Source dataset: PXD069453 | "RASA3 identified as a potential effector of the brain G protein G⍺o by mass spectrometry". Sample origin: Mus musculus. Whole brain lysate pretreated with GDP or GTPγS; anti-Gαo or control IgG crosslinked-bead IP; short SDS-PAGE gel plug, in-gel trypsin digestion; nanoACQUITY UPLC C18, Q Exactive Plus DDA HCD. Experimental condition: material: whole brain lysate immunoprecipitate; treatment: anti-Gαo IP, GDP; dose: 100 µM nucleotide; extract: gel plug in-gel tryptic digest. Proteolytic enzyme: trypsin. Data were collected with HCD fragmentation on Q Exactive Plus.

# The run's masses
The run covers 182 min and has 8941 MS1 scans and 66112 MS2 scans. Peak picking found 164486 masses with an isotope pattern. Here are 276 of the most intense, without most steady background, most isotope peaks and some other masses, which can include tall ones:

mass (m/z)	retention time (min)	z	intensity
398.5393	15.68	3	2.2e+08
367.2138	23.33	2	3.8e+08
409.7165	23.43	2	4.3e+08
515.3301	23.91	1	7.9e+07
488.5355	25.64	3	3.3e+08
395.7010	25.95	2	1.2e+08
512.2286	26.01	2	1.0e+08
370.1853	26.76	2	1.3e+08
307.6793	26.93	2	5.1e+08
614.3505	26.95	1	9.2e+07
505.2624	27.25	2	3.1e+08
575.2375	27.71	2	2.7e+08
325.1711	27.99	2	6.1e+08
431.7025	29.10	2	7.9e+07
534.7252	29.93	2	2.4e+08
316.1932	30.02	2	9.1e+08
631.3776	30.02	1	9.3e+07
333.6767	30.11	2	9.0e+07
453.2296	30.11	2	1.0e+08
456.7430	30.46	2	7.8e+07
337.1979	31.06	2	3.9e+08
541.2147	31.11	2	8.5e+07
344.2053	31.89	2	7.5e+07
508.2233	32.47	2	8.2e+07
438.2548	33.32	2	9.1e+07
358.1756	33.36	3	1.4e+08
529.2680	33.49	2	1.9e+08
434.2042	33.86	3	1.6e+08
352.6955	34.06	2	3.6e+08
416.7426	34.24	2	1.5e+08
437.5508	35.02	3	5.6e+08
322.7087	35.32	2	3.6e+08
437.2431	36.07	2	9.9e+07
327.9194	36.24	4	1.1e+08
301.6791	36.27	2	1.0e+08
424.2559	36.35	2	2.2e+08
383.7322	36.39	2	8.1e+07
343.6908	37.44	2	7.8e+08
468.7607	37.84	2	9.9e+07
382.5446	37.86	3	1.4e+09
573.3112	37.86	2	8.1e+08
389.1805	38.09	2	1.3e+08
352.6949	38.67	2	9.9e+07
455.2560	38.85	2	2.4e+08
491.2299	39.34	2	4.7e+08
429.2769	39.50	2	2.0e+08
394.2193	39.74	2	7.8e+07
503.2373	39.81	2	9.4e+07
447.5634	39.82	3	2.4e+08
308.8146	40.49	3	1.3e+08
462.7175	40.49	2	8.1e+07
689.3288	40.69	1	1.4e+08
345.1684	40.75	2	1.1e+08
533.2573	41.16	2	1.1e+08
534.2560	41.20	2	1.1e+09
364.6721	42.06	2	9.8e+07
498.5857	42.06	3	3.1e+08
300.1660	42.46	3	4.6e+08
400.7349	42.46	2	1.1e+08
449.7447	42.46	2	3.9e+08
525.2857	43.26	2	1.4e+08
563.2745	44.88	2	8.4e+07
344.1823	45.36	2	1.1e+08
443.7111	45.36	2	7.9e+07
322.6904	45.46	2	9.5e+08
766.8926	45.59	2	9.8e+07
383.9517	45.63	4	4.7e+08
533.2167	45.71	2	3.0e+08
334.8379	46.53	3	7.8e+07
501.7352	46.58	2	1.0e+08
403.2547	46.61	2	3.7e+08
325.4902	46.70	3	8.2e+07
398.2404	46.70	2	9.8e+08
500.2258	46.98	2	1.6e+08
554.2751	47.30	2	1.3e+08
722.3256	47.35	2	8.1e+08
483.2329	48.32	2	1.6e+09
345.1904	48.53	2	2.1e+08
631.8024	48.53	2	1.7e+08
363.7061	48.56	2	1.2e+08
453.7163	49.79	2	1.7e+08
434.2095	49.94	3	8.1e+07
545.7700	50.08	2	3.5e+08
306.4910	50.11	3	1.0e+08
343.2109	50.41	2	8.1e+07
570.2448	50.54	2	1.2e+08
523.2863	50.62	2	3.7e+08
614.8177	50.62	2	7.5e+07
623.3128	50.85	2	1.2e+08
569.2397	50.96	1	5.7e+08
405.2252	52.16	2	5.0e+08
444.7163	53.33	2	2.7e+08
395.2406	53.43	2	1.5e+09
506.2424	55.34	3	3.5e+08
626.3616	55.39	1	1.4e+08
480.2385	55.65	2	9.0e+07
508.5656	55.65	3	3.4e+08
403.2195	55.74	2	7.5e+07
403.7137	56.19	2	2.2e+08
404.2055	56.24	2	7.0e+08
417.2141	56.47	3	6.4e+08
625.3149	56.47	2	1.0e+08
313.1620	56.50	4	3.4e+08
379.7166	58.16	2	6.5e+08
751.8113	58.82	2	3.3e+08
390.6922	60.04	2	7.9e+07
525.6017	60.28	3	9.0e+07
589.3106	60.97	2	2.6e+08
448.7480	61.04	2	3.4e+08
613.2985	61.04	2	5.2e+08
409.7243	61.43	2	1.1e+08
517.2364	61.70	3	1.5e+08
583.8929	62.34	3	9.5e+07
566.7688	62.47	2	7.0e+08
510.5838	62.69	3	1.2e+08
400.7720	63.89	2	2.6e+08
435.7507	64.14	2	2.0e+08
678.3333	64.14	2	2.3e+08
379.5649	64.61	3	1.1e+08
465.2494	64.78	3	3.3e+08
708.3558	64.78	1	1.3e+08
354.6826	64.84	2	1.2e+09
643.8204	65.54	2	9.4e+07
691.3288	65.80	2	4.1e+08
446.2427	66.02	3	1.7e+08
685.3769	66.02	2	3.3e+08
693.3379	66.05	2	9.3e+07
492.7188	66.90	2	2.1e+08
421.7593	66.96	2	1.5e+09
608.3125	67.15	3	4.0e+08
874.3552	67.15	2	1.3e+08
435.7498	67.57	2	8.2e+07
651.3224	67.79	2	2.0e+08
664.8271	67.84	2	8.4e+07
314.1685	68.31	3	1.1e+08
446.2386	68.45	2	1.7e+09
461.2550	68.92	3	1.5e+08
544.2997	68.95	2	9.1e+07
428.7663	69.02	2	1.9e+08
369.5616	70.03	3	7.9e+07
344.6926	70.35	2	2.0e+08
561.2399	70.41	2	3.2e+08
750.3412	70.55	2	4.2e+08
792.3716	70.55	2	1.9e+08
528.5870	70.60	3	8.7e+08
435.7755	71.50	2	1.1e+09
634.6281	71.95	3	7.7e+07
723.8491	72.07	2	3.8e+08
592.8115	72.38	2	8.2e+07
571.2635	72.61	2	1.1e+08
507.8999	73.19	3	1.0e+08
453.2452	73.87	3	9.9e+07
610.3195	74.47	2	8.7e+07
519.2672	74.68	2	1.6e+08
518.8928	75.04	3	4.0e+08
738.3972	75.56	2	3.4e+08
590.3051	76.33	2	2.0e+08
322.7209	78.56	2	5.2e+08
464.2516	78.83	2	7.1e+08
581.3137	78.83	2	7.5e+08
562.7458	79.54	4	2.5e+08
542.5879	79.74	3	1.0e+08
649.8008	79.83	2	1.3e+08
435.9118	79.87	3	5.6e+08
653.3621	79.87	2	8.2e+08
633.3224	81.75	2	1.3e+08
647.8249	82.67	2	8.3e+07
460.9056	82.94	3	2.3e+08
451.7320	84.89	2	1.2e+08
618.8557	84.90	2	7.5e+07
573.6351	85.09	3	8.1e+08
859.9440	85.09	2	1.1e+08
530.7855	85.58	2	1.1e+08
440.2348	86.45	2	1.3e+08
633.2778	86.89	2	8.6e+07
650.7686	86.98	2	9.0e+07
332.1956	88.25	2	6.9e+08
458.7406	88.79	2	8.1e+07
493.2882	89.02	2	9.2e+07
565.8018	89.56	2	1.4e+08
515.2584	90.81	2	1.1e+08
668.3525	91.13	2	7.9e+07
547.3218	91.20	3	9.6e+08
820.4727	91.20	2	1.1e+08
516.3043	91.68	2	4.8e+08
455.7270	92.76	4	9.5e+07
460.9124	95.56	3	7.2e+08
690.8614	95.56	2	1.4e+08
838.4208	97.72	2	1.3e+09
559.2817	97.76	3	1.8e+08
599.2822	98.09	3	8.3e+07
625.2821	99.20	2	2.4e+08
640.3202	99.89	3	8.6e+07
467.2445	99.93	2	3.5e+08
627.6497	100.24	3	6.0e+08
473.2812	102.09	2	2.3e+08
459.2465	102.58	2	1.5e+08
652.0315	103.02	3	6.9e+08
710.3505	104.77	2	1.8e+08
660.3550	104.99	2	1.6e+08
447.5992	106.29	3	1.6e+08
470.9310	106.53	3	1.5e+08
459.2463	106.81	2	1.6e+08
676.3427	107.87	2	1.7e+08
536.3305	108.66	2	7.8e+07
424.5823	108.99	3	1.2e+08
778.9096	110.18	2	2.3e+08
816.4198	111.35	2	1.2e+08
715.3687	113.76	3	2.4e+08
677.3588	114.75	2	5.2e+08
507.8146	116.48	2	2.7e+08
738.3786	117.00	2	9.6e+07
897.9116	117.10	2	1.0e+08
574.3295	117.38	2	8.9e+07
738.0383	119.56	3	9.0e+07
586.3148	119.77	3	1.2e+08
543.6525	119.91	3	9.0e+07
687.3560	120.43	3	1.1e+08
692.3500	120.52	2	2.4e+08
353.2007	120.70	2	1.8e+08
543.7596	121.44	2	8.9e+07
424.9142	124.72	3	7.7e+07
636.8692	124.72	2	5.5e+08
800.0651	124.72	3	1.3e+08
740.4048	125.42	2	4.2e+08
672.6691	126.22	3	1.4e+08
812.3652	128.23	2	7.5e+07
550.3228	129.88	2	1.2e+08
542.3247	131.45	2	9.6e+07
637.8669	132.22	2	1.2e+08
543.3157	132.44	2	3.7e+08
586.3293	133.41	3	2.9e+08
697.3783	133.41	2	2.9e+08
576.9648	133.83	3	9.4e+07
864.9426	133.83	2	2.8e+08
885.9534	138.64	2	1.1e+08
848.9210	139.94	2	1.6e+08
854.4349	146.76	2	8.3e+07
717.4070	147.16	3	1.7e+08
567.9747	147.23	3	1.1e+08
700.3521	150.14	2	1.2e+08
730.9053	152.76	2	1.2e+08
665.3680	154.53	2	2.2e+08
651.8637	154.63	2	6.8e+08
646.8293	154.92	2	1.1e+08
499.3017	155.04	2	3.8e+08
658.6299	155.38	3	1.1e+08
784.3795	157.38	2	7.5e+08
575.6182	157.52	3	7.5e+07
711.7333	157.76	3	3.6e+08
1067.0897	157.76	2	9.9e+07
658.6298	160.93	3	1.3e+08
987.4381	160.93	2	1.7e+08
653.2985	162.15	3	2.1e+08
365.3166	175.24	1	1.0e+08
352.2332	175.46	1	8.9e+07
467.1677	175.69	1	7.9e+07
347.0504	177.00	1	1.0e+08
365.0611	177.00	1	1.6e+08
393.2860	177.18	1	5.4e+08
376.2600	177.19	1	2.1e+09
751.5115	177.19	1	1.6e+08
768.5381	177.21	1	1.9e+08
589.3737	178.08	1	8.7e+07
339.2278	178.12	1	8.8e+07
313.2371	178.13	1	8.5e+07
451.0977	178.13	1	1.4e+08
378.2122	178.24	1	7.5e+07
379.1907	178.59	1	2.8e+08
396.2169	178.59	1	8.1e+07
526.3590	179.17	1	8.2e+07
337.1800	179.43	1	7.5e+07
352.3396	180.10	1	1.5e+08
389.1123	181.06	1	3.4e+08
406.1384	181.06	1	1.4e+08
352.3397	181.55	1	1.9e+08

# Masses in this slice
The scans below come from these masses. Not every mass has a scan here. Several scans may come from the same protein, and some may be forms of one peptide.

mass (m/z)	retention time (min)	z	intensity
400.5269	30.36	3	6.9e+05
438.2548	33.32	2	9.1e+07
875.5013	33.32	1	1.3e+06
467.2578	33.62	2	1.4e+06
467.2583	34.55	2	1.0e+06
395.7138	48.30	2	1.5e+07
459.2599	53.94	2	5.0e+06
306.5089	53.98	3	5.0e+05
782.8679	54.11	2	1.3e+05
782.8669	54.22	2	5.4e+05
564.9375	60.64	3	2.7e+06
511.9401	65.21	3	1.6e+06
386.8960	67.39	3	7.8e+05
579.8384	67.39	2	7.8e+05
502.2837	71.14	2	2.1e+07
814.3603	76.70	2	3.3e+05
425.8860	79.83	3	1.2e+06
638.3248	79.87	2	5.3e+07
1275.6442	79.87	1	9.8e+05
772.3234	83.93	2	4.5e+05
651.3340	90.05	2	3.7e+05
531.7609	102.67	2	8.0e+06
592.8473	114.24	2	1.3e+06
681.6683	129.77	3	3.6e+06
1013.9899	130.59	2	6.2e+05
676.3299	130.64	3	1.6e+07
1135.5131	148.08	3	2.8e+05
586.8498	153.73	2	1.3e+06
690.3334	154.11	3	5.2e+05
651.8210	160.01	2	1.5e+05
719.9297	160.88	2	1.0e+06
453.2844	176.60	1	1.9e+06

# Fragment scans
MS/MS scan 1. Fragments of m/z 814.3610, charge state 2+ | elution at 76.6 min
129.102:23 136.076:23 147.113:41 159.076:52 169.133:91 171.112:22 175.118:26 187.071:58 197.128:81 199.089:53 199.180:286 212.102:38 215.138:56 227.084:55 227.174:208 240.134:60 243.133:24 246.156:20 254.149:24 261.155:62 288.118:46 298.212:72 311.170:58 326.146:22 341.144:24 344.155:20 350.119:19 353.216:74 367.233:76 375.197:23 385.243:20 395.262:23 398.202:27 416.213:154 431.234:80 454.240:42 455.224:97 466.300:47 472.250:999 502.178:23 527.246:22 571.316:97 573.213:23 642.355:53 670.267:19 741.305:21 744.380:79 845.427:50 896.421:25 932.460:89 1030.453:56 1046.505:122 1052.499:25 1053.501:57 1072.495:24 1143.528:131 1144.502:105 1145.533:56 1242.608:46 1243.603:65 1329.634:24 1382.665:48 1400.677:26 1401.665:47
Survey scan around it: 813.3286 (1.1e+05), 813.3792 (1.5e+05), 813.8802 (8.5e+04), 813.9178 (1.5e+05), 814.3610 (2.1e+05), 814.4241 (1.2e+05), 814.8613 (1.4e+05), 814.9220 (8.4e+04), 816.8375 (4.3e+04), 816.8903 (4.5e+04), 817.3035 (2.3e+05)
Putative IDs: {"GETPVNSTMS(ph)IGQAR": "strong"}
From: Guanine nucleotide-binding protein G(I)/G(S)/G(O) subunit gamma-3 (Gng3, P63216)
What each peak is:
175.118,y1
246.156,y2
431.234,y4
187.071,b2
288.118,b3
744.380,y7-H3PO4
845.427,y8-H3PO4
932.460,y9-H3PO4
1046.505,y10-H3PO4
1242.608,y12-H3PO4
159.076,a2
1243.603,y12-H3PO4 isotope

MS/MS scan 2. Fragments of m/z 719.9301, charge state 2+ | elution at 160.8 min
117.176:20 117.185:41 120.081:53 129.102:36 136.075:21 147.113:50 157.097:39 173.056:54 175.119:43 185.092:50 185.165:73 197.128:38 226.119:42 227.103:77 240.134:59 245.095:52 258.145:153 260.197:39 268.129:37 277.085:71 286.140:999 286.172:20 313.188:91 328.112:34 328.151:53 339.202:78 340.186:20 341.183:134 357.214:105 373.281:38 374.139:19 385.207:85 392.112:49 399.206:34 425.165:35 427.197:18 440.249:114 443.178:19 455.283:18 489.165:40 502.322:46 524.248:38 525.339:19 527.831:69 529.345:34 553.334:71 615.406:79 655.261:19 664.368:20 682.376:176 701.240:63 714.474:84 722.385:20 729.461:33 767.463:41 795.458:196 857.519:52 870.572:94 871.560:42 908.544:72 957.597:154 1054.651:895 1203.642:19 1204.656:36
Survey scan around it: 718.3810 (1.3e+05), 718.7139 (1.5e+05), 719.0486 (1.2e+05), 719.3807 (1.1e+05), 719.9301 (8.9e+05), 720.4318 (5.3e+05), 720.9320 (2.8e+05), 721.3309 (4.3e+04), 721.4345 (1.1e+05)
Putative IDs: {"GDLVPSGVVLELLK": "very strong"}
From: Adenylate kinase isoenzyme 5 (Ak5, Q920P5)
What each peak is:
147.113,y1
260.197,y2
373.281,y3
502.322,y4
615.406,y5
714.474,y6
870.572,y8
957.597,y9
1054.651,y10
527.831,y10^2
173.056,b2
286.140,b3
385.207,b4
129.102,y1-H2O
268.129,b3-H2O
258.145,a3
357.214,a4
157.097,int. GV
185.092,int. PS
197.128,int. VP
341.183,int. VPSG
440.249,int. PSGVV
455.283,int. VLEL
553.334,int. PSGVVL

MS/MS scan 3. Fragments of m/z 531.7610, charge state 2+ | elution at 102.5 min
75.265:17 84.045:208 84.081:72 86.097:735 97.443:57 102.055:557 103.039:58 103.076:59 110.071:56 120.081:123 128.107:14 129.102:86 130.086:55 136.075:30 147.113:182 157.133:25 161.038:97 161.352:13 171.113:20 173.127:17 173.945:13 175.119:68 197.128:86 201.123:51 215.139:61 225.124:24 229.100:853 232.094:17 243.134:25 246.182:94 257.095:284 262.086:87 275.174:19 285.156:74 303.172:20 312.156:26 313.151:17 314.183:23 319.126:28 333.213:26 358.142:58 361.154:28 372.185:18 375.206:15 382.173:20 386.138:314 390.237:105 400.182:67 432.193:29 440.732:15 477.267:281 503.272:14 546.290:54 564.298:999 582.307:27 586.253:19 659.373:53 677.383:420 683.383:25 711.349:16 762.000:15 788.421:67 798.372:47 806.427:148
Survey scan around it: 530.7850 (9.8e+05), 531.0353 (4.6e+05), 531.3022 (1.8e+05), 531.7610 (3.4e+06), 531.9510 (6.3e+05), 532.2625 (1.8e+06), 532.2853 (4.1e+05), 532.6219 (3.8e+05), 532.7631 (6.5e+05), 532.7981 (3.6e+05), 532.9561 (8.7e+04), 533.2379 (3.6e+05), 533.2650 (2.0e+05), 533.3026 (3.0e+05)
Putative IDs: {"C(pyrocam)IELSSGSVK": "moderate"}
From: Sodium/potassium-transporting ATPase subunit alpha-3 (Atp1a3, Q6PIC6), if the peptide is right
What each peak is:
147.113,y1
246.182,y2
333.213,y3
390.237,y4
477.267,y5
564.298,y6
677.383,y7
806.427,y8
257.095,b2
386.138,b3
586.253,b5
129.102,y1-H2O
130.086,y1-NH3
546.290,y6-H2O
659.373,y7-H2O
788.421,y8-H2O
229.100,a2
358.142,a3
173.127,int. LS-CO
201.123,int. LS
215.139,int. IE-CO
225.124,int. IE-H2O
232.094,int. SSG
243.134,int. IE
319.126,int. SSGS
84.045,immonium E-H2O
84.081,immonium K-NH3
86.097,immonium L/I
102.055,immonium E

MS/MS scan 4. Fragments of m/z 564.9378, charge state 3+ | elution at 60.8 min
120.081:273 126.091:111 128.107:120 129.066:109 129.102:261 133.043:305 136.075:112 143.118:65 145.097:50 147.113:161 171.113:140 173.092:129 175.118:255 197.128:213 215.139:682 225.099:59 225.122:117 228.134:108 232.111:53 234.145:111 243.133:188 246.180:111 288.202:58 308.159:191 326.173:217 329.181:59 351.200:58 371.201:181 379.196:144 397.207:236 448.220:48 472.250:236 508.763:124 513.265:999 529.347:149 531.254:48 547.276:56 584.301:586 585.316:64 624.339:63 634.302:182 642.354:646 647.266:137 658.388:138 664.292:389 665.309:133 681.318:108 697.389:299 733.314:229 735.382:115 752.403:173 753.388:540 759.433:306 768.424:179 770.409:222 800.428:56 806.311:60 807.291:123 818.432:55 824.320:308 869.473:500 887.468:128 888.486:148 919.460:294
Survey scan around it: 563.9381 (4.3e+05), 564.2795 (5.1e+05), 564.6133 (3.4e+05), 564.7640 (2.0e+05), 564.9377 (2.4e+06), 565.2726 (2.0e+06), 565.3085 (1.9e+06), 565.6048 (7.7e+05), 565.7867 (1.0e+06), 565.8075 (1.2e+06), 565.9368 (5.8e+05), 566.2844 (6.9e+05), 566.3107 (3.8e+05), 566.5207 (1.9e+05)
Putative IDs: {"(ac)-KYNTDC(cam)VQGLTHSK": "strong"}
From: Sodium/potassium-transporting ATPase subunit alpha-3 (Atp1a3, Q6PIC6)
What each peak is:
147.113,y1
234.145,y2
371.201,y3
472.250,y4
642.354,y6
770.409,y7
869.473,y8
171.113,b1
448.220,b3
664.292,b5
824.320,b6
129.102,y1-H2O
624.339,y6-H2O
752.403,y7-H2O
753.388,y7-NH3
531.254,b4-H2O
647.266,b5-NH3
806.311,b6-H2O
807.291,b6-NH3
143.118,a1
133.043,immonium C(cam)
136.075,immonium Y

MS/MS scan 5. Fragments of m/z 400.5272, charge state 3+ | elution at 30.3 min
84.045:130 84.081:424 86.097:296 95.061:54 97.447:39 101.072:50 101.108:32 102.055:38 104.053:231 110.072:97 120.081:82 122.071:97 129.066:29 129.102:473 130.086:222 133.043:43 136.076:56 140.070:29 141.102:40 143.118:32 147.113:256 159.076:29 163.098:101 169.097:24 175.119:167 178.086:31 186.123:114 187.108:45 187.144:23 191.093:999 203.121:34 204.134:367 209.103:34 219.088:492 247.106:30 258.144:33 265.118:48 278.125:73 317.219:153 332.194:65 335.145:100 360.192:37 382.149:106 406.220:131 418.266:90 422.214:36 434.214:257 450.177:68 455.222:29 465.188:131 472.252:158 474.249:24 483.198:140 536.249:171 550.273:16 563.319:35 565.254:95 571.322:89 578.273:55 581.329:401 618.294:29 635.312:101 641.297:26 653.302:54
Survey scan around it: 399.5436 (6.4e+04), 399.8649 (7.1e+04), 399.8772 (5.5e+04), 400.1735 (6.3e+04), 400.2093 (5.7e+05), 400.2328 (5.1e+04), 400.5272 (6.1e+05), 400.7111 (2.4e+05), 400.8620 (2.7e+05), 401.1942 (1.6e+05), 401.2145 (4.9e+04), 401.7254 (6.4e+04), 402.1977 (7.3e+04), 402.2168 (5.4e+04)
Putative IDs: not identified

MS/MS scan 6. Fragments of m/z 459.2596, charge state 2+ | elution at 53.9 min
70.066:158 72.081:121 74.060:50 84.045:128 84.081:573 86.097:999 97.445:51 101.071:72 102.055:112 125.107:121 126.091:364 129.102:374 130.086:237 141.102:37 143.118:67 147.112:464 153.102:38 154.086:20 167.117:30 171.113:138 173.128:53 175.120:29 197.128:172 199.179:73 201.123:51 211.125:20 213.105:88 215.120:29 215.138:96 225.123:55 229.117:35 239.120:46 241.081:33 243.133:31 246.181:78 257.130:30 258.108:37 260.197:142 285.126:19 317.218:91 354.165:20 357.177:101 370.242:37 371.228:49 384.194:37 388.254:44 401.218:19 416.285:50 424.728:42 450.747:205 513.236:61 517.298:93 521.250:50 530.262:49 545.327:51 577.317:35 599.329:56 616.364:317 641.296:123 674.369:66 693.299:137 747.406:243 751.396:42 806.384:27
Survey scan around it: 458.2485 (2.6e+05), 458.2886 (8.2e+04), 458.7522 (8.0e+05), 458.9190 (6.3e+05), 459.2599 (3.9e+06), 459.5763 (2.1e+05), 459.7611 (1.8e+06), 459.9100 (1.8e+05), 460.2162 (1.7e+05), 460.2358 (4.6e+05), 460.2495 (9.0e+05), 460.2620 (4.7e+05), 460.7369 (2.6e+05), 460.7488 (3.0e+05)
Putative IDs: {"(ac)-KMVEQLK": "strong"}
From: Guanine nucleotide-binding protein G(I)/G(S)/G(O) subunit gamma-3 (Gng3, P63216)
What each peak is:
147.112,y1
260.197,y2
388.254,y3
517.298,y4
616.364,y5
747.406,y6
171.113,b1
401.218,b3
530.262,b4
129.102,y1-H2O
130.086,y1-NH3
370.242,y3-H2O
371.228,y3-NH3
285.126,b2-NH3
384.194,b3-NH3
513.236,b4-NH3
641.296,b5-NH3
143.118,a1
450.747,parent-NH3^2
201.123,int. VE-CO
229.117,int. VE
258.108,int. EQ
357.177,int. VEQ
72.081,immonium V
84.045,immonium E-H2O
84.081,immonium K-NH3
86.097,immonium L/I
101.071,immonium Q
102.055,immonium E

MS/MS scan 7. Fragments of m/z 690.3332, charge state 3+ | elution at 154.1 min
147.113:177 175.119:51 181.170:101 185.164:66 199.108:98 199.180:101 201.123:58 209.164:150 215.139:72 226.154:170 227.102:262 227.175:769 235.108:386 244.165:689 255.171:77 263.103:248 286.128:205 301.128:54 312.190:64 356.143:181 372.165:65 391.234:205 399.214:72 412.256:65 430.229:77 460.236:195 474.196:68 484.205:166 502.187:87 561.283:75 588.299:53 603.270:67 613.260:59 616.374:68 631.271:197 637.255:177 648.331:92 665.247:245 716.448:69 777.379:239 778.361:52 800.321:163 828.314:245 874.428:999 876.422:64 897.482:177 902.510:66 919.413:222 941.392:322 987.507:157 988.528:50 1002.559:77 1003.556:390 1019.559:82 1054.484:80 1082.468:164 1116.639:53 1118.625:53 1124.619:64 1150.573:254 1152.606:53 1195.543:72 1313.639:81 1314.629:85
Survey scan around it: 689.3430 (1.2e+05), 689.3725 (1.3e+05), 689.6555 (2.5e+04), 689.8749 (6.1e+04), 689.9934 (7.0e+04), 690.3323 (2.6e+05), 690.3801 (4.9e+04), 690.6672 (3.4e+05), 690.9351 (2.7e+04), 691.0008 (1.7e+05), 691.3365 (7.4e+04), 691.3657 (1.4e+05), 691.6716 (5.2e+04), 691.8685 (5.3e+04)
Putative IDs: {"(ac)-VLGFC(cam)HYYLPEEQFPK": "strong"}
From: Sodium/potassium-transporting ATPase subunit alpha-3 (Atp1a3, Q6PIC6)
What each peak is:
147.113,y1
244.165,y2
391.234,y3
648.331,y5
777.379,y6
874.428,y7
987.507,y8
1150.573,y9
1313.639,y10
255.171,b2
312.190,b3
919.413,b7
1082.468,b8
1195.543,b9
226.154,y2-H2O
227.175,a2
1054.484,a8
199.108,int. PE-CO
227.102,int. PE
301.128,int. HY
356.143,int. PEE
484.205,int. PEEQ
502.187,int. GFC(cam)H
631.271,int. PEEQF

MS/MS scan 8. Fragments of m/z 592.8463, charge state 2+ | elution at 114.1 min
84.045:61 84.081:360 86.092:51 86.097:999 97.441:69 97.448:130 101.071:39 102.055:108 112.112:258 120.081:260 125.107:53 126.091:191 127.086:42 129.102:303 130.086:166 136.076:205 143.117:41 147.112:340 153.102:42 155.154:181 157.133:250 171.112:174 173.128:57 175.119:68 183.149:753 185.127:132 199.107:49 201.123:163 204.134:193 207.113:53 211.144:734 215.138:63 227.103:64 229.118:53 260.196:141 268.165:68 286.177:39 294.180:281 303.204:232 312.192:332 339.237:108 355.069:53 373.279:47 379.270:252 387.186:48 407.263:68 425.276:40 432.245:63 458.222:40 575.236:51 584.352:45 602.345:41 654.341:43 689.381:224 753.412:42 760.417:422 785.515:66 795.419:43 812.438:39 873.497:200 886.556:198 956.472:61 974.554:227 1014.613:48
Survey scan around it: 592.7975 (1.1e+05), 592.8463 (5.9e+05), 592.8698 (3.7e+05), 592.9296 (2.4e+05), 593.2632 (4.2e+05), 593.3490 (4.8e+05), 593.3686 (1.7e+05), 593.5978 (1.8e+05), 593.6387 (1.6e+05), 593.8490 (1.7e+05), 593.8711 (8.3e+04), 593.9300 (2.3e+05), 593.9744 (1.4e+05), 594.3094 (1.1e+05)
Putative IDs: {"(+26)-IATLASGLEVGK": "strong"}
From: Sodium/potassium-transporting ATPase subunit alpha-3 (Atp1a3, Q6PIC6)
What each peak is:
147.112,y1
204.134,y2
303.204,y3
432.245,y4
602.345,y6
689.381,y7
760.417,y8
873.497,y9
974.554,y10
211.144,b2
312.192,b3
425.276,b4
129.102,y1-H2O
130.086,y1-NH3
286.177,y3-NH3
294.180,b3-H2O
407.263,b4-H2O
112.112,a1
183.149,a2
143.117,int. GL-CO
157.133,int. LA-CO
171.112,int. GL
185.127,int. LA
201.123,int. EV-CO
215.138,int. TL
229.118,int. EV
387.186,int. SGLE
84.045,immonium E-H2O
84.081,immonium K-NH3
86.097,immonium L/I
102.055,immonium E

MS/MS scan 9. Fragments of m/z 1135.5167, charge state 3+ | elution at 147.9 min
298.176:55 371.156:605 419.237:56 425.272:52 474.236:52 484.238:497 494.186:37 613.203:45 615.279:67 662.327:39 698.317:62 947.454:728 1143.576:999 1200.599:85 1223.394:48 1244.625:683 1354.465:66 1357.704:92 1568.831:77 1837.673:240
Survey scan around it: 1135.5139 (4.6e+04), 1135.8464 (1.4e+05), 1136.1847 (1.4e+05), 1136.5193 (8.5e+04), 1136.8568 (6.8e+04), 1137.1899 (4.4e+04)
Putative IDs: {"(ac)-AAADLMTYC(cam)DAHAC(cam)EDPLITPVPTSENPFR": "very weak"}
From: Guanine nucleotide-binding protein G(I)/G(S)/G(O) subunit gamma-3 (Gng3, P63216), if the peptide is right
What each peak is:
419.237,y3
662.327,y5
947.454,y8
474.236,y8^2
1143.576,y10
1244.625,y11
1357.704,y12
371.156,b4
484.238,b5
615.279,b6
1837.673,b16
698.317,b7-H2O
298.176,int. TPV
425.272,int. PLIT

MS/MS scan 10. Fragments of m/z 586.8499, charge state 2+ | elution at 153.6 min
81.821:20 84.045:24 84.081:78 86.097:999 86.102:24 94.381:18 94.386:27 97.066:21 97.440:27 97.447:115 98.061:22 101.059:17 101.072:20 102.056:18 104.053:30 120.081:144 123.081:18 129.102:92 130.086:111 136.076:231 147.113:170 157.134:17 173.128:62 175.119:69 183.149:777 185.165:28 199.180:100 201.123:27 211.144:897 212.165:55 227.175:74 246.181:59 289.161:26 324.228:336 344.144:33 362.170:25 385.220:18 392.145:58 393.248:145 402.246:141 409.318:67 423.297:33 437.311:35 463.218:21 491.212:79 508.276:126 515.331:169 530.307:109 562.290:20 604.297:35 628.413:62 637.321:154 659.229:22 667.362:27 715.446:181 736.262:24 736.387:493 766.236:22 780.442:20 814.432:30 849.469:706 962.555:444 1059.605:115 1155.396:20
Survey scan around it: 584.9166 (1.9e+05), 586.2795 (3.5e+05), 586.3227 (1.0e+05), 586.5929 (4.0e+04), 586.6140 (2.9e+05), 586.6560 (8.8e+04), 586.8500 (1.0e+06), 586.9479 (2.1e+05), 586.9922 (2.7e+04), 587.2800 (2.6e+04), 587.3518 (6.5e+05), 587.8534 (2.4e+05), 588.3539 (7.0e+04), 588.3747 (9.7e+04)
Putative IDs: {"LPLIVEDFVK": "very strong"}
From: Glutamine amidotransferase-like class 1 domain-containing protein 1 (Gatd1, Q8BFQ8)
What each peak is:
147.113,y1
246.181,y2
393.248,y3
508.276,y4
637.321,y5
736.387,y6
849.469,y7
962.555,y8
1059.605,y9
530.307,y9^2
211.144,b2
324.228,b3
437.311,b4
780.442,b7
129.102,y1-H2O
130.086,y1-NH3
183.149,a2
409.318,a4
199.180,int. LI-CO
227.175,int. LI
344.144,int. VED
362.170,int. DFV
392.145,int. EDF
423.297,int. PLIV
491.212,int. VEDF
667.362,int. PLIVED
84.045,immonium E-H2O
84.081,immonium K-NH3
86.097,immonium L/I
102.056,immonium E
120.081,immonium F

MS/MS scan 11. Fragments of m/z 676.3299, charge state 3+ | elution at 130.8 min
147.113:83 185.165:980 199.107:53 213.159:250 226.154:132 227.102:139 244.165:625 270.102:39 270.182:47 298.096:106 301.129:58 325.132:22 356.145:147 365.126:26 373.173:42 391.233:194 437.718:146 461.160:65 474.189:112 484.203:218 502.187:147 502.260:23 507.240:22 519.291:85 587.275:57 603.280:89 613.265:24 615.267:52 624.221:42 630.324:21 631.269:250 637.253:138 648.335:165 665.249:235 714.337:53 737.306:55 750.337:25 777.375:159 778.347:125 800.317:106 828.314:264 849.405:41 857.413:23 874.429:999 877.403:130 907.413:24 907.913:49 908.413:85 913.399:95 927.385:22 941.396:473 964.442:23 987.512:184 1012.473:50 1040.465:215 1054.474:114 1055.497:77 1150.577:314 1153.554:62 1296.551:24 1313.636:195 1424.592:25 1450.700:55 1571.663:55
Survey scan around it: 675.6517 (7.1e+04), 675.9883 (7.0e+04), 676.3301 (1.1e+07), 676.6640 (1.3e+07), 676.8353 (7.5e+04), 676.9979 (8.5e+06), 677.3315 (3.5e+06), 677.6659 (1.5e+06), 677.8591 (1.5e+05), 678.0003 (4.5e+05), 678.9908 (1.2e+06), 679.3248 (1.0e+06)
Relative to scan 7, the neutral mass is about 42.01 Da lighter. Recurring here: scan 7's y2, y3, y5, y6, y7, y8, y9 and y10. Moved by the same mass: that scan's b2 to 213.159, b3 to 270.182, b7 to 877.403, b8 to 1040.465, b9 to 1153.554.
Putative IDs: {"VLGFC(cam)HYYLPEEQFPK": "very strong"}
From: Sodium/potassium-transporting ATPase subunit alpha-3 (Atp1a3, Q6PIC6)
What each peak is:
147.113,y1
244.165,y2
391.233,y3
519.291,y4
648.335,y5
777.375,y6
874.429,y7
437.718,y7^2
987.512,y8
1150.577,y9
1313.636,y10
1450.700,y11
907.913,y14^2
213.159,b2
270.182,b3
714.337,b6
877.403,b7
1040.465,b8
1153.554,b9
226.154,y2-H2O
502.260,y4-NH3
630.324,y5-H2O
185.165,a2
849.405,a7
1012.473,a8
199.107,int. PE-CO
227.102,int. PE
270.102,int. C(cam)H-CO
298.096,int. C(cam)H
301.129,int. HY
356.145,int. PEE
365.126,int. GFC(cam)
461.160,int. C(cam)HY
484.203,int. PEEQ
502.187,int. GFC(cam)H
624.221,int. C(cam)HYY
631.269,int. PEEQF
908.413,y14^2 isotope

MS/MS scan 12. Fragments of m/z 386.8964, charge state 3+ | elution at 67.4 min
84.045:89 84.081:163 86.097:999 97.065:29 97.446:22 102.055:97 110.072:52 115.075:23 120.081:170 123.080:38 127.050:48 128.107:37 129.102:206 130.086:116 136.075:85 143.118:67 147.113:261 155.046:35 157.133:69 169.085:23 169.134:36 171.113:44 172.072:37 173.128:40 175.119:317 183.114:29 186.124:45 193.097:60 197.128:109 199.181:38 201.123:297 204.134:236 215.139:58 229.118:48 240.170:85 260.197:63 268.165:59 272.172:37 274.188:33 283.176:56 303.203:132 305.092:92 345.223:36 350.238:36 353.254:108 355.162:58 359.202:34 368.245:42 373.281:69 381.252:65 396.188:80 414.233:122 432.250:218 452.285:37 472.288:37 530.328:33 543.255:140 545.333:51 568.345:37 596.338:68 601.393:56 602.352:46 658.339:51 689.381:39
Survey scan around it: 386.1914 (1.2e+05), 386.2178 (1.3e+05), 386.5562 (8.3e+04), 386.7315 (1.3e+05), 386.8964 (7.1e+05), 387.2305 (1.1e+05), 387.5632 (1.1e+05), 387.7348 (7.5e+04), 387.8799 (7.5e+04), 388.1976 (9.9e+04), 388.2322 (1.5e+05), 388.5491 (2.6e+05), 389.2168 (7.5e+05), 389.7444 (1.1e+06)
Against scan 8, the neutral mass is about 26.01 Da lighter. Recurring here: scan 8's y1, y2, y3, y4, y6 and y7.
Putative IDs: {"IATLASGLEVGK": "very strong"}
From: Sodium/potassium-transporting ATPase subunit alpha-3 (Atp1a3, Q6PIC6)
What each peak is:
147.113,y1
204.134,y2
303.203,y3
432.250,y4
545.333,y5
602.352,y6
689.381,y7
129.102,y1-H2O
130.086,y1-NH3
186.124,y2-H2O
414.233,y4-H2O
268.165,b3-H2O
381.252,b4-H2O
452.285,b5-H2O
596.338,b7-H2O
157.133,a2
143.118,int. GL-CO
171.113,int. GL
197.128,int. TL-H2O
201.123,int. EV-CO
215.139,int. TL
229.118,int. EV
84.045,immonium E-H2O
84.081,immonium K-NH3
86.097,immonium L/I
102.055,immonium E

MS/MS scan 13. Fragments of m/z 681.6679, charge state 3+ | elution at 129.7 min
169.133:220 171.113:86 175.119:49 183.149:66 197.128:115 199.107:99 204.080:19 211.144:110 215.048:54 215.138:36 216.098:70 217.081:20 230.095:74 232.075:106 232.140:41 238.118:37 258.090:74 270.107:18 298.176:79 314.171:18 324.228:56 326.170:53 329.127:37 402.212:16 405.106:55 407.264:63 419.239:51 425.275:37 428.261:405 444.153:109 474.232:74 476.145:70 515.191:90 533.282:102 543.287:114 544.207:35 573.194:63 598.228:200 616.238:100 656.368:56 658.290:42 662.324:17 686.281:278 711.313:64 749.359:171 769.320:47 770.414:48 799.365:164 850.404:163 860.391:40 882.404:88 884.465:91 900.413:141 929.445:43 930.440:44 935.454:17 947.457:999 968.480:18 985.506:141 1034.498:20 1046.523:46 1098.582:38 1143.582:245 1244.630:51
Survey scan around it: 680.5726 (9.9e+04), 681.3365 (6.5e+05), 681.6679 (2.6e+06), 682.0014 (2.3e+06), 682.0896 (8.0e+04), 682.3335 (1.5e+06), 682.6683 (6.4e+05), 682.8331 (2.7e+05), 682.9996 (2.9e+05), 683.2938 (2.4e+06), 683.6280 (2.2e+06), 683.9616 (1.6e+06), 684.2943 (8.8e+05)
Putative IDs: {"AC(cam)EDPLITPVPTSENPFR": "very strong"}
From: Guanine nucleotide-binding protein G(I)/G(S)/G(O) subunit gamma-3 (Gng3, P63216)
What each peak is:
175.119,y1
419.239,y3
533.282,y4
662.324,y5
749.359,y6
850.404,y7
947.457,y8
474.232,y8^2
1046.523,y9
1143.582,y10
1244.630,y11
232.075,b2
476.145,b4
573.194,b5
686.281,b6
799.365,b7
900.413,b8
402.212,y3-NH3
929.445,y8-H2O
882.404,b8-H2O
204.080,a2
658.290,a6
169.133,int. PV-CO
171.113,int. TP-CO
183.149,int. PL-CO
197.128,int. PV
199.107,int. TP
211.144,int. PL
215.138,int. IT
217.081,int. SE
298.176,int. TPV
324.228,int. PLI
326.170,int. DPL
405.106,int. C(cam)ED
425.275,int. PLIT

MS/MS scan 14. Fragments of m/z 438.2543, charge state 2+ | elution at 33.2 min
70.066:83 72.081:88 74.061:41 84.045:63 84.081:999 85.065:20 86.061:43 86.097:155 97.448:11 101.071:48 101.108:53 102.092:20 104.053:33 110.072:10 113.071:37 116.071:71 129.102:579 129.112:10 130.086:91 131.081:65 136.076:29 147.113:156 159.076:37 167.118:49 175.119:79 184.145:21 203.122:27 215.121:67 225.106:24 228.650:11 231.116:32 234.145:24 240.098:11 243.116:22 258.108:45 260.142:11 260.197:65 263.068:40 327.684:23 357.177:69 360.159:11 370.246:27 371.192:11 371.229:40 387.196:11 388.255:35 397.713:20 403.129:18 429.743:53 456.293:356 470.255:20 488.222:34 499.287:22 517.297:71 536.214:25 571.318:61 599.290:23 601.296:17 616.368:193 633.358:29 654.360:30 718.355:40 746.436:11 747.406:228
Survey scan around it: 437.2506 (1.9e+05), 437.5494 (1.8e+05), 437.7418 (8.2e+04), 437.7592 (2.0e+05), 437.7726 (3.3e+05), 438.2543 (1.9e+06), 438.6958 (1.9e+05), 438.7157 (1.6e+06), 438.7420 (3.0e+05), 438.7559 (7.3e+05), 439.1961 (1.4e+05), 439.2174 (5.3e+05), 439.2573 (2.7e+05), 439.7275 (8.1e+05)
Relative to scan 6, this peptide measures about 42.01 Da lighter. Shared peaks include scan 6's y1, y2, y3, y4, y5 and y6.
Putative IDs: {"KMVEQLK": "very strong"}
From: Guanine nucleotide-binding protein G(I)/G(S)/G(O) subunit gamma-3 (Gng3, P63216)
What each peak is:
147.113,y1
260.197,y2
388.255,y3
517.297,y4
616.368,y5
747.406,y6
260.142,b2
129.102,y1-H2O
130.086,y1-NH3
370.246,y3-H2O
371.229,y3-NH3
499.287,y4-H2O
243.116,b2-NH3
599.290,b5-NH3
101.108,a1
429.743,parent-NH3^2
357.177,int. VEQ
360.159,int. MVE
371.192,int. EQL
72.081,immonium V
84.045,immonium E-H2O
84.081,immonium K-NH3
86.097,immonium L/I
101.071,immonium Q
104.053,immonium M

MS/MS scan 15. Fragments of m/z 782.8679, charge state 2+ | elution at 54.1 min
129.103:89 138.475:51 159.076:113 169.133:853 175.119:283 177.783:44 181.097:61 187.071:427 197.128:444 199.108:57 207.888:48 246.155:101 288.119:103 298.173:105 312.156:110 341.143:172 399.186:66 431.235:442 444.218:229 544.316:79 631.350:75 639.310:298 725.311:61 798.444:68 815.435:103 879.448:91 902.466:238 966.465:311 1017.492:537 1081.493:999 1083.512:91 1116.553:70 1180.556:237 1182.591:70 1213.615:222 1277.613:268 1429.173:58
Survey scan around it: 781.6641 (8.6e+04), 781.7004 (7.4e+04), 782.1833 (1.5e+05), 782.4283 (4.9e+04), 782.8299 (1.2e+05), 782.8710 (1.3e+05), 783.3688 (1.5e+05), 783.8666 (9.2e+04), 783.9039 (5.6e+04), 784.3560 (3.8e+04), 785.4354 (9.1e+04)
Relative to scan 1, this peptide measures about 62.99 Da lighter. Shared peaks include scan 1's b2, b3, y1, y2 and y4.
Putative IDs: {"GETPVN(deam)STM(ox)SIGQAR": "very strong"}
From: Guanine nucleotide-binding protein G(I)/G(S)/G(O) subunit gamma-3 (Gng3, P63216)
What each peak is:
175.119,y1
246.155,y2
431.235,y4
544.316,y5
631.350,y6
966.465,y9
1081.493,y10
1180.556,y11
1277.613,y12
639.310,y12^2
187.071,b2
288.119,b3
815.435,y8-CH4SO
902.466,y9-CH4SO
1017.492,y10-CH4SO
1213.615,y12-CH4SO
159.076,a2
169.133,int. PV-CO
181.097,int. TP-H2O
197.128,int. PV
199.108,int. TP
298.173,int. TPV
312.156,int. PVN(deam)
399.186,int. PVN(deam)S

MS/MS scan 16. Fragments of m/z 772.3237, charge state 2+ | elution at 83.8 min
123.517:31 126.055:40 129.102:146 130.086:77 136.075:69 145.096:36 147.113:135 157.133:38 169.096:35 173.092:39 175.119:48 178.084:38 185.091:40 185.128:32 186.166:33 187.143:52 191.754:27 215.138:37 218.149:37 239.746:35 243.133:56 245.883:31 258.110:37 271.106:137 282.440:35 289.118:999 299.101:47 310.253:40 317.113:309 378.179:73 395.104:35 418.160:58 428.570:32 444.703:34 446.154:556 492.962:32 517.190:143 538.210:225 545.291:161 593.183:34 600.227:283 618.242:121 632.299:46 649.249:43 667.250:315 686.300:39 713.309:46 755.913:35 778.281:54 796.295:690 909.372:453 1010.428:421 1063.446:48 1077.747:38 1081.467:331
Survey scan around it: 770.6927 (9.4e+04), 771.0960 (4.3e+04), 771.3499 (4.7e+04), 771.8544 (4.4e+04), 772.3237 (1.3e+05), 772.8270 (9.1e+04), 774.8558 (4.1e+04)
Putative IDs: unassigned

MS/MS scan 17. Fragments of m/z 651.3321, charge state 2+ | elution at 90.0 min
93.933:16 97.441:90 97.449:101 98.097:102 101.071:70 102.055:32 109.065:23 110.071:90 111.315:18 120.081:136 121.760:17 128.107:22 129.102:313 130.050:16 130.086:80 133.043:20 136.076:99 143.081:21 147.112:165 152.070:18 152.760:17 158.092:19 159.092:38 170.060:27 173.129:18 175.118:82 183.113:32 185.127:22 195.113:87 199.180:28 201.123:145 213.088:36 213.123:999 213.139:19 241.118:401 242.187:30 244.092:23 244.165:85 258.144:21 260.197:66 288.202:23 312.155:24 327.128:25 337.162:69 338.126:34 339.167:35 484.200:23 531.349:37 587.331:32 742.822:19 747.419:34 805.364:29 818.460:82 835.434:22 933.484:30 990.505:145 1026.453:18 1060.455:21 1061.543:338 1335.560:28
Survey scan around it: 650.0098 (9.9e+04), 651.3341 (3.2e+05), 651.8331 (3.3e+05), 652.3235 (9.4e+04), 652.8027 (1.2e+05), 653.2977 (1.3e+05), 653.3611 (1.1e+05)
Putative IDs: {"(+26)-DVAGDASESALLK": "strong"}
From: Sodium/potassium-transporting ATPase subunit alpha-3 (Atp1a3, Q6PIC6)
What each peak is:
147.112,y1
260.197,y2
531.349,y5
747.419,y7
818.460,y8
933.484,y9
990.505,y10
1061.543,y11
241.118,b2
312.155,b3
484.200,b5
129.102,y1-H2O
130.086,y1-NH3
242.187,y2-H2O
213.123,a2
185.127,int. AL
244.092,int. AGD
102.055,immonium E

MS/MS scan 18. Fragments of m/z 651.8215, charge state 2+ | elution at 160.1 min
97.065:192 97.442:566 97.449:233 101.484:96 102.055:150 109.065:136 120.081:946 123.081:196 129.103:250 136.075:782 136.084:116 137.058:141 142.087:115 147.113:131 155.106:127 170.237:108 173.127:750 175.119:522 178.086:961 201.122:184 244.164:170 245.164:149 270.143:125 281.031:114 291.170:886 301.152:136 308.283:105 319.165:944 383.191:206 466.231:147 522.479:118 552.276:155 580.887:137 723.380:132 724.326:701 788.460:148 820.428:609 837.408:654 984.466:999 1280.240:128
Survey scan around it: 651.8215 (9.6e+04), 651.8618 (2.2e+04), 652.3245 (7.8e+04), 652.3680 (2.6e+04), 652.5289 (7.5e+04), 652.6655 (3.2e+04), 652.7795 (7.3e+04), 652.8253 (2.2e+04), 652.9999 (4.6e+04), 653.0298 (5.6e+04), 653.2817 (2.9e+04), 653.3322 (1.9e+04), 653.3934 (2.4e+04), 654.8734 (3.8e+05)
Putative IDs: {"GKYVM(ox)ELFDGK": "moderate"}
From: Myomesin-1 (Myom1, Q62234), if the peptide is right
What each peak is:
147.113,y1
319.165,y3
466.231,y4
724.326,b6
837.408,b7
984.466,b8
129.103,y1-H2O
301.152,y3-H2O
102.055,immonium E
120.081,immonium F
136.075,immonium Y

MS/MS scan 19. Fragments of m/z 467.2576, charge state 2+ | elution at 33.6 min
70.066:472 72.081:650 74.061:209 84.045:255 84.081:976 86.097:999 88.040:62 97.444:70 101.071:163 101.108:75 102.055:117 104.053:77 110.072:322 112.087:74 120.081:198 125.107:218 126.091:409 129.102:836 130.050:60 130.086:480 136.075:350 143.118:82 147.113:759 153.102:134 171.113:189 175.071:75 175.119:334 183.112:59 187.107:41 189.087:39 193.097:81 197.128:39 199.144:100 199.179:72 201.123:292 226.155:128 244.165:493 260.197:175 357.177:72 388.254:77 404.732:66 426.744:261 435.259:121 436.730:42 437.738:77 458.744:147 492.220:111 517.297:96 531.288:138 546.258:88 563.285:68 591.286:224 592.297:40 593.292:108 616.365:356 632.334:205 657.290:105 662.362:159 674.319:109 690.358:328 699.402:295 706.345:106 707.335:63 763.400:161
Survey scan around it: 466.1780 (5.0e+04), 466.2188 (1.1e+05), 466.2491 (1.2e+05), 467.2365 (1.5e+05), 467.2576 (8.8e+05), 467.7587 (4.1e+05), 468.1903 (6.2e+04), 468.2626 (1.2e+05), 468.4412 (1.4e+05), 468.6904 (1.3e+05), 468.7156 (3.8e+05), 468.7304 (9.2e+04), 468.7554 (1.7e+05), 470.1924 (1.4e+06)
Compared with scan 6, this peptide measures about 16.00 Da heavier. Recurring here: scan 6's b1, y1, y2, y3, y4 and y5. Moved by the same mass: scan 6's b4 to 546.258, y6 to 763.400.
Putative IDs: {"(ac)-KM(ox)VEQLK": "strong"}
From: Guanine nucleotide-binding protein G(I)/G(S)/G(O) subunit gamma-3 (Gng3, P63216)
What each peak is:
147.113,y1
260.197,y2
388.254,y3
517.297,y4
616.365,y5
763.400,y6
171.113,b1
546.258,b4
674.319,b5
129.102,y1-H2O
130.086,y1-NH3
699.402,y6-CH4SO
657.290,b5-NH3
143.118,a1
435.259,parent-CH4SO^2
458.744,parent-NH3^2
357.177,int. VEQ
72.081,immonium V
84.045,immonium E-H2O
84.081,immonium K-NH3
86.097,immonium L/I
101.071,immonium Q
101.108,immonium K
102.055,immonium E
104.053,immonium M

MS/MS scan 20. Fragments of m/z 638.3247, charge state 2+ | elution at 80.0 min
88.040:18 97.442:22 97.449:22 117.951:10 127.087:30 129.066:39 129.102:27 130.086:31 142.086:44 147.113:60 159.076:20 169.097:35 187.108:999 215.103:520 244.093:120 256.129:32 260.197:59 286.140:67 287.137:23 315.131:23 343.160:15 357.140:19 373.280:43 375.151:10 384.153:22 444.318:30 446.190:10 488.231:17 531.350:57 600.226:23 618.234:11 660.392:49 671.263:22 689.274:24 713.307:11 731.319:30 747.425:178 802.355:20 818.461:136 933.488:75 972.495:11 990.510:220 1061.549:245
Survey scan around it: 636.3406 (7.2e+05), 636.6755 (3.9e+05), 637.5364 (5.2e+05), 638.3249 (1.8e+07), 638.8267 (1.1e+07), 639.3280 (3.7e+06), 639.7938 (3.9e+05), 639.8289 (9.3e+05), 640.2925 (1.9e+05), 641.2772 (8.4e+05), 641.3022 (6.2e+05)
Relative to scan 17, the neutral mass is about 26.01 Da lighter. Shared peaks include that scan's y1, y2, y5, y7, y8, y9, y10 and y11. Moved by the same mass: that scan's b2 to 215.103, b3 to 286.140.
Putative IDs: {"DVAGDASESALLK": "very strong"}
From: Sodium/potassium-transporting ATPase subunit alpha-3 (Atp1a3, Q6PIC6)
What each peak is:
147.113,y1
260.197,y2
373.280,y3
444.318,y4
531.350,y5
660.392,y6
747.425,y7
818.461,y8
933.488,y9
990.510,y10
1061.549,y11
215.103,b2
286.140,b3
343.160,b4
129.102,y1-H2O
130.086,y1-NH3
972.495,y10-H2O
88.040,a1
187.108,a2
129.066,int. AG
159.076,int. AS
244.093,int. AGD
315.131,int. AGDA
375.151,int. ASES

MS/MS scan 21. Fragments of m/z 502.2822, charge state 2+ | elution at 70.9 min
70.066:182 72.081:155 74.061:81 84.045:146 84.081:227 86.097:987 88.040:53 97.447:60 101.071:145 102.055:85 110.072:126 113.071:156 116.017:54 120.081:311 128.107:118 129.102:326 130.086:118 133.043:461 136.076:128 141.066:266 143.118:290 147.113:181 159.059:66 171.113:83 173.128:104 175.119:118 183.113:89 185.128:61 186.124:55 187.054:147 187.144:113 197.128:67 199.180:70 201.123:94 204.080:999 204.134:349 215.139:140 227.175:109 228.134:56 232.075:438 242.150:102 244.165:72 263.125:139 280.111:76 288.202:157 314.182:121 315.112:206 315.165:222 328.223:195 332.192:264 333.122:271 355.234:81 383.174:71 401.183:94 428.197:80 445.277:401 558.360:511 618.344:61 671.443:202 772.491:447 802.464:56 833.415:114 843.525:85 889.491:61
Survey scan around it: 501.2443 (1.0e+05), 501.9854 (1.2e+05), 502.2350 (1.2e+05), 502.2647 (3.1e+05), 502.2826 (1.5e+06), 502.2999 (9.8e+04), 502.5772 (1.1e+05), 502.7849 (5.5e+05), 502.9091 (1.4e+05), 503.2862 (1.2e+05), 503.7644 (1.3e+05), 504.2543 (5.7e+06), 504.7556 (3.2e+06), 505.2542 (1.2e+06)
Putative IDs: {"C(cam)ATILLQGK": "very strong"}
From: Sodium/potassium-transporting ATPase subunit alpha-3 (Atp1a3, Q6PIC6)
What each peak is:
147.113,y1
204.134,y2
332.192,y3
445.277,y4
558.360,y5
671.443,y6
772.491,y7
843.525,y8
232.075,b2
333.122,b3
129.102,y1-H2O
130.086,y1-NH3
186.124,y2-H2O
314.182,y3-H2O
315.165,y3-NH3
315.112,b3-H2O
428.197,b4-H2O
133.043,a1
204.080,a2
187.144,int. TI-CO
197.128,int. TI-H2O
199.180,int. IL-CO
215.139,int. TI
227.175,int. IL
242.150,int. LQ
328.223,int. TIL
355.234,int. LLQ
74.061,immonium T
84.045,immonium Q-NH3
84.081,immonium K-NH3
86.097,immonium L/I
101.071,immonium Q

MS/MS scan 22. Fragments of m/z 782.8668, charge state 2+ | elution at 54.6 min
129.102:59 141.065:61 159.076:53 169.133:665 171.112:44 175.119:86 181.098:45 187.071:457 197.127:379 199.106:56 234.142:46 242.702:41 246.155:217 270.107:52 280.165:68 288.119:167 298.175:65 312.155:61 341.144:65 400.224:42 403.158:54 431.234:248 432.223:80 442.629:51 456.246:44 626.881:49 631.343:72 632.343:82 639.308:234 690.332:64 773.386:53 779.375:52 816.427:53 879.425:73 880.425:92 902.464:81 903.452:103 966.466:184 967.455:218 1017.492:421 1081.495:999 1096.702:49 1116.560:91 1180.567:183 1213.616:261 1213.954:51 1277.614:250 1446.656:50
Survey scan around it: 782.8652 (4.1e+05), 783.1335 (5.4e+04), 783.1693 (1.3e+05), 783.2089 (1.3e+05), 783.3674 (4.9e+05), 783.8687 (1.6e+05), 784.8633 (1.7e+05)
Same precursor as scan 15. A modification may sit on another residue here, which would move the fragments between the two sites. Shared peaks include that scan's b2, b3, y1, y2, y10, y11, y12 and y12^2.
Putative IDs: {"GETPVNSTM(ox)SIGQ(deam)AR": "moderate", "GETPVN(deam)STM(ox)SIGQAR": "very weak"}
From: Guanine nucleotide-binding protein G(I)/G(S)/G(O) subunit gamma-3 (Gng3, P63216)
What each peak is (first sequence):
175.119,y1
246.155,y2
432.223,y4
632.343,y6
779.375,y7
880.425,y8
967.455,y9
1081.495,y10
1180.567,y11
1277.614,y12
639.308,y12^2
187.071,b2
288.119,b3
816.427,y8-CH4SO
903.452,y9-CH4SO
1017.492,y10-CH4SO
1116.560,y11-CH4SO
1213.616,y12-CH4SO
270.107,b3-H2O
159.076,a2
169.133,int. PV-CO
171.112,int. IG
181.098,int. TP-H2O
197.127,int. PV
199.106,int. TP
280.165,int. TPV-H2O
298.175,int. TPV

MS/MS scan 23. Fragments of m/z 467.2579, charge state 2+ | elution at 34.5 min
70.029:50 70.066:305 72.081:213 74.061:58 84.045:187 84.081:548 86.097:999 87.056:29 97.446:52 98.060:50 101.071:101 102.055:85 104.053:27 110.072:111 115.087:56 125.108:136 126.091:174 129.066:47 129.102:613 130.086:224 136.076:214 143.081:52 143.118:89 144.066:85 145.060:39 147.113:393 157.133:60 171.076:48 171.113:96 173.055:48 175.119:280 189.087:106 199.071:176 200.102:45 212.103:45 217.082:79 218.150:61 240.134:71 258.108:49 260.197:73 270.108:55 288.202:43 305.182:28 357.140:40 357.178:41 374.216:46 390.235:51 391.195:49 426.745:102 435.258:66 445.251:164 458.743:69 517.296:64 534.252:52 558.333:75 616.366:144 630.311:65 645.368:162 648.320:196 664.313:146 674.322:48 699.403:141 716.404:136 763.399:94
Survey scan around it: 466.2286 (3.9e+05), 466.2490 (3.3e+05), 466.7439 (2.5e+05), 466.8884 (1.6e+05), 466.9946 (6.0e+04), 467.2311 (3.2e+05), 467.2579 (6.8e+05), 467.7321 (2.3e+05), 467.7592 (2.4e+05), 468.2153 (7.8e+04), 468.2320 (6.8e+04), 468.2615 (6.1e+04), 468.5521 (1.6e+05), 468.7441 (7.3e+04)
The same precursor as scan 19. Recurring here: that scan's b1, b5, y1, y2, y4, y5 and y6.
Putative IDs: {"(ac)-KM(ox)VEQLK": "strong"}
From: Guanine nucleotide-binding protein G(I)/G(S)/G(O) subunit gamma-3 (Gng3, P63216)
What each peak is:
147.113,y1
260.197,y2
517.296,y4
616.366,y5
763.399,y6
171.113,b1
674.322,b5
129.102,y1-H2O
130.086,y1-NH3
699.403,y6-CH4SO
143.118,a1
435.258,parent-CH4SO^2
458.743,parent-NH3^2
357.178,int. VEQ
72.081,immonium V
84.045,immonium E-H2O
84.081,immonium K-NH3
86.097,immonium L/I
101.071,immonium Q
102.055,immonium E
104.053,immonium M

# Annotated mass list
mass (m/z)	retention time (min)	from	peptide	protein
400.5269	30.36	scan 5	unlabelled	-
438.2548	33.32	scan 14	KMVEQLK	Gng3
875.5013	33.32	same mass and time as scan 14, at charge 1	KMVEQLK	Gng3
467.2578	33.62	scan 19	(ac)-KM(ox)VEQLK	Gng3
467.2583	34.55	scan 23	(ac)-KM(ox)VEQLK	Gng3
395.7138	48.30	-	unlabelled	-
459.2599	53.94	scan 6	(ac)-KMVEQLK	Gng3
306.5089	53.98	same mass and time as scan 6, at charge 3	(ac)-KMVEQLK	Gng3
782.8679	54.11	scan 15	GETPVN(deam)STM(ox)SIGQAR	Gng3
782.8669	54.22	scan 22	GETPVNSTM(ox)SIGQ(deam)AR (site uncertain)	Gng3
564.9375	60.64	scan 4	(ac)-KYNTDC(cam)VQGLTHSK	Atp1a3
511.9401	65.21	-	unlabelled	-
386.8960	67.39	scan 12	IATLASGLEVGK	Atp1a3
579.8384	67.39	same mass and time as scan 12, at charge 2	IATLASGLEVGK	Atp1a3
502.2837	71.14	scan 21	C(cam)ATILLQGK	Atp1a3
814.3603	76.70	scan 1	GETPVNSTMS(ph)IGQAR	Gng3
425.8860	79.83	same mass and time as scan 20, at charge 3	DVAGDASESALLK	Atp1a3
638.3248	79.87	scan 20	DVAGDASESALLK	Atp1a3
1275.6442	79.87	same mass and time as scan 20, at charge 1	DVAGDASESALLK	Atp1a3
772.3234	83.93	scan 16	unlabelled	-
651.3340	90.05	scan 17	(+26)-DVAGDASESALLK	Atp1a3
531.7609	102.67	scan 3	C(pyrocam)IELSSGSVK (uncertain)	Atp1a3, if the peptide is right
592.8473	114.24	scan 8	(+26)-IATLASGLEVGK	Atp1a3
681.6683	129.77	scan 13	AC(cam)EDPLITPVPTSENPFR	Gng3
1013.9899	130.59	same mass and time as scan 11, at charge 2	VLGFC(cam)HYYLPEEQFPK	Atp1a3
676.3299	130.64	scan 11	VLGFC(cam)HYYLPEEQFPK	Atp1a3
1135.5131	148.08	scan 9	(ac)-AAADLMTYC(cam)DAHAC(cam)EDPLITPVPTSENPFR (only a guess)	Gng3, if the peptide is right
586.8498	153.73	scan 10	LPLIVEDFVK	Gatd1
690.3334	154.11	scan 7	(ac)-VLGFC(cam)HYYLPEEQFPK	Atp1a3
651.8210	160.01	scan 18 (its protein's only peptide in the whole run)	GKYVM(ox)ELFDGK (uncertain)	Myom1, if the peptide is right (rests on one peptide)
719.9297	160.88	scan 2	GDLVPSGVVLELLK	Ak5
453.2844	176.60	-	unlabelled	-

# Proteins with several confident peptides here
- Scans 1, 6, 13, 14, 15, 19, 22 and 23: 3 peptides of Guanine nucleotide-binding protein G(I)/G(S)/G(O) subunit gamma-3 (Gng3, P63216). These scans cover residues 3-24 and 49-66 of its 75 residues. Scan 9 may belong here too.
- Scans 4, 7, 8, 11, 12, 17, 20 and 21: 5 peptides of Sodium/potassium-transporting ATPase subunit alpha-3 (Atp1a3, Q6PIC6). These scans cover residues 44-57, 260-271, 436-448, 508-516 and 542-557 of its 1013 residues. Scan 3 may belong here too.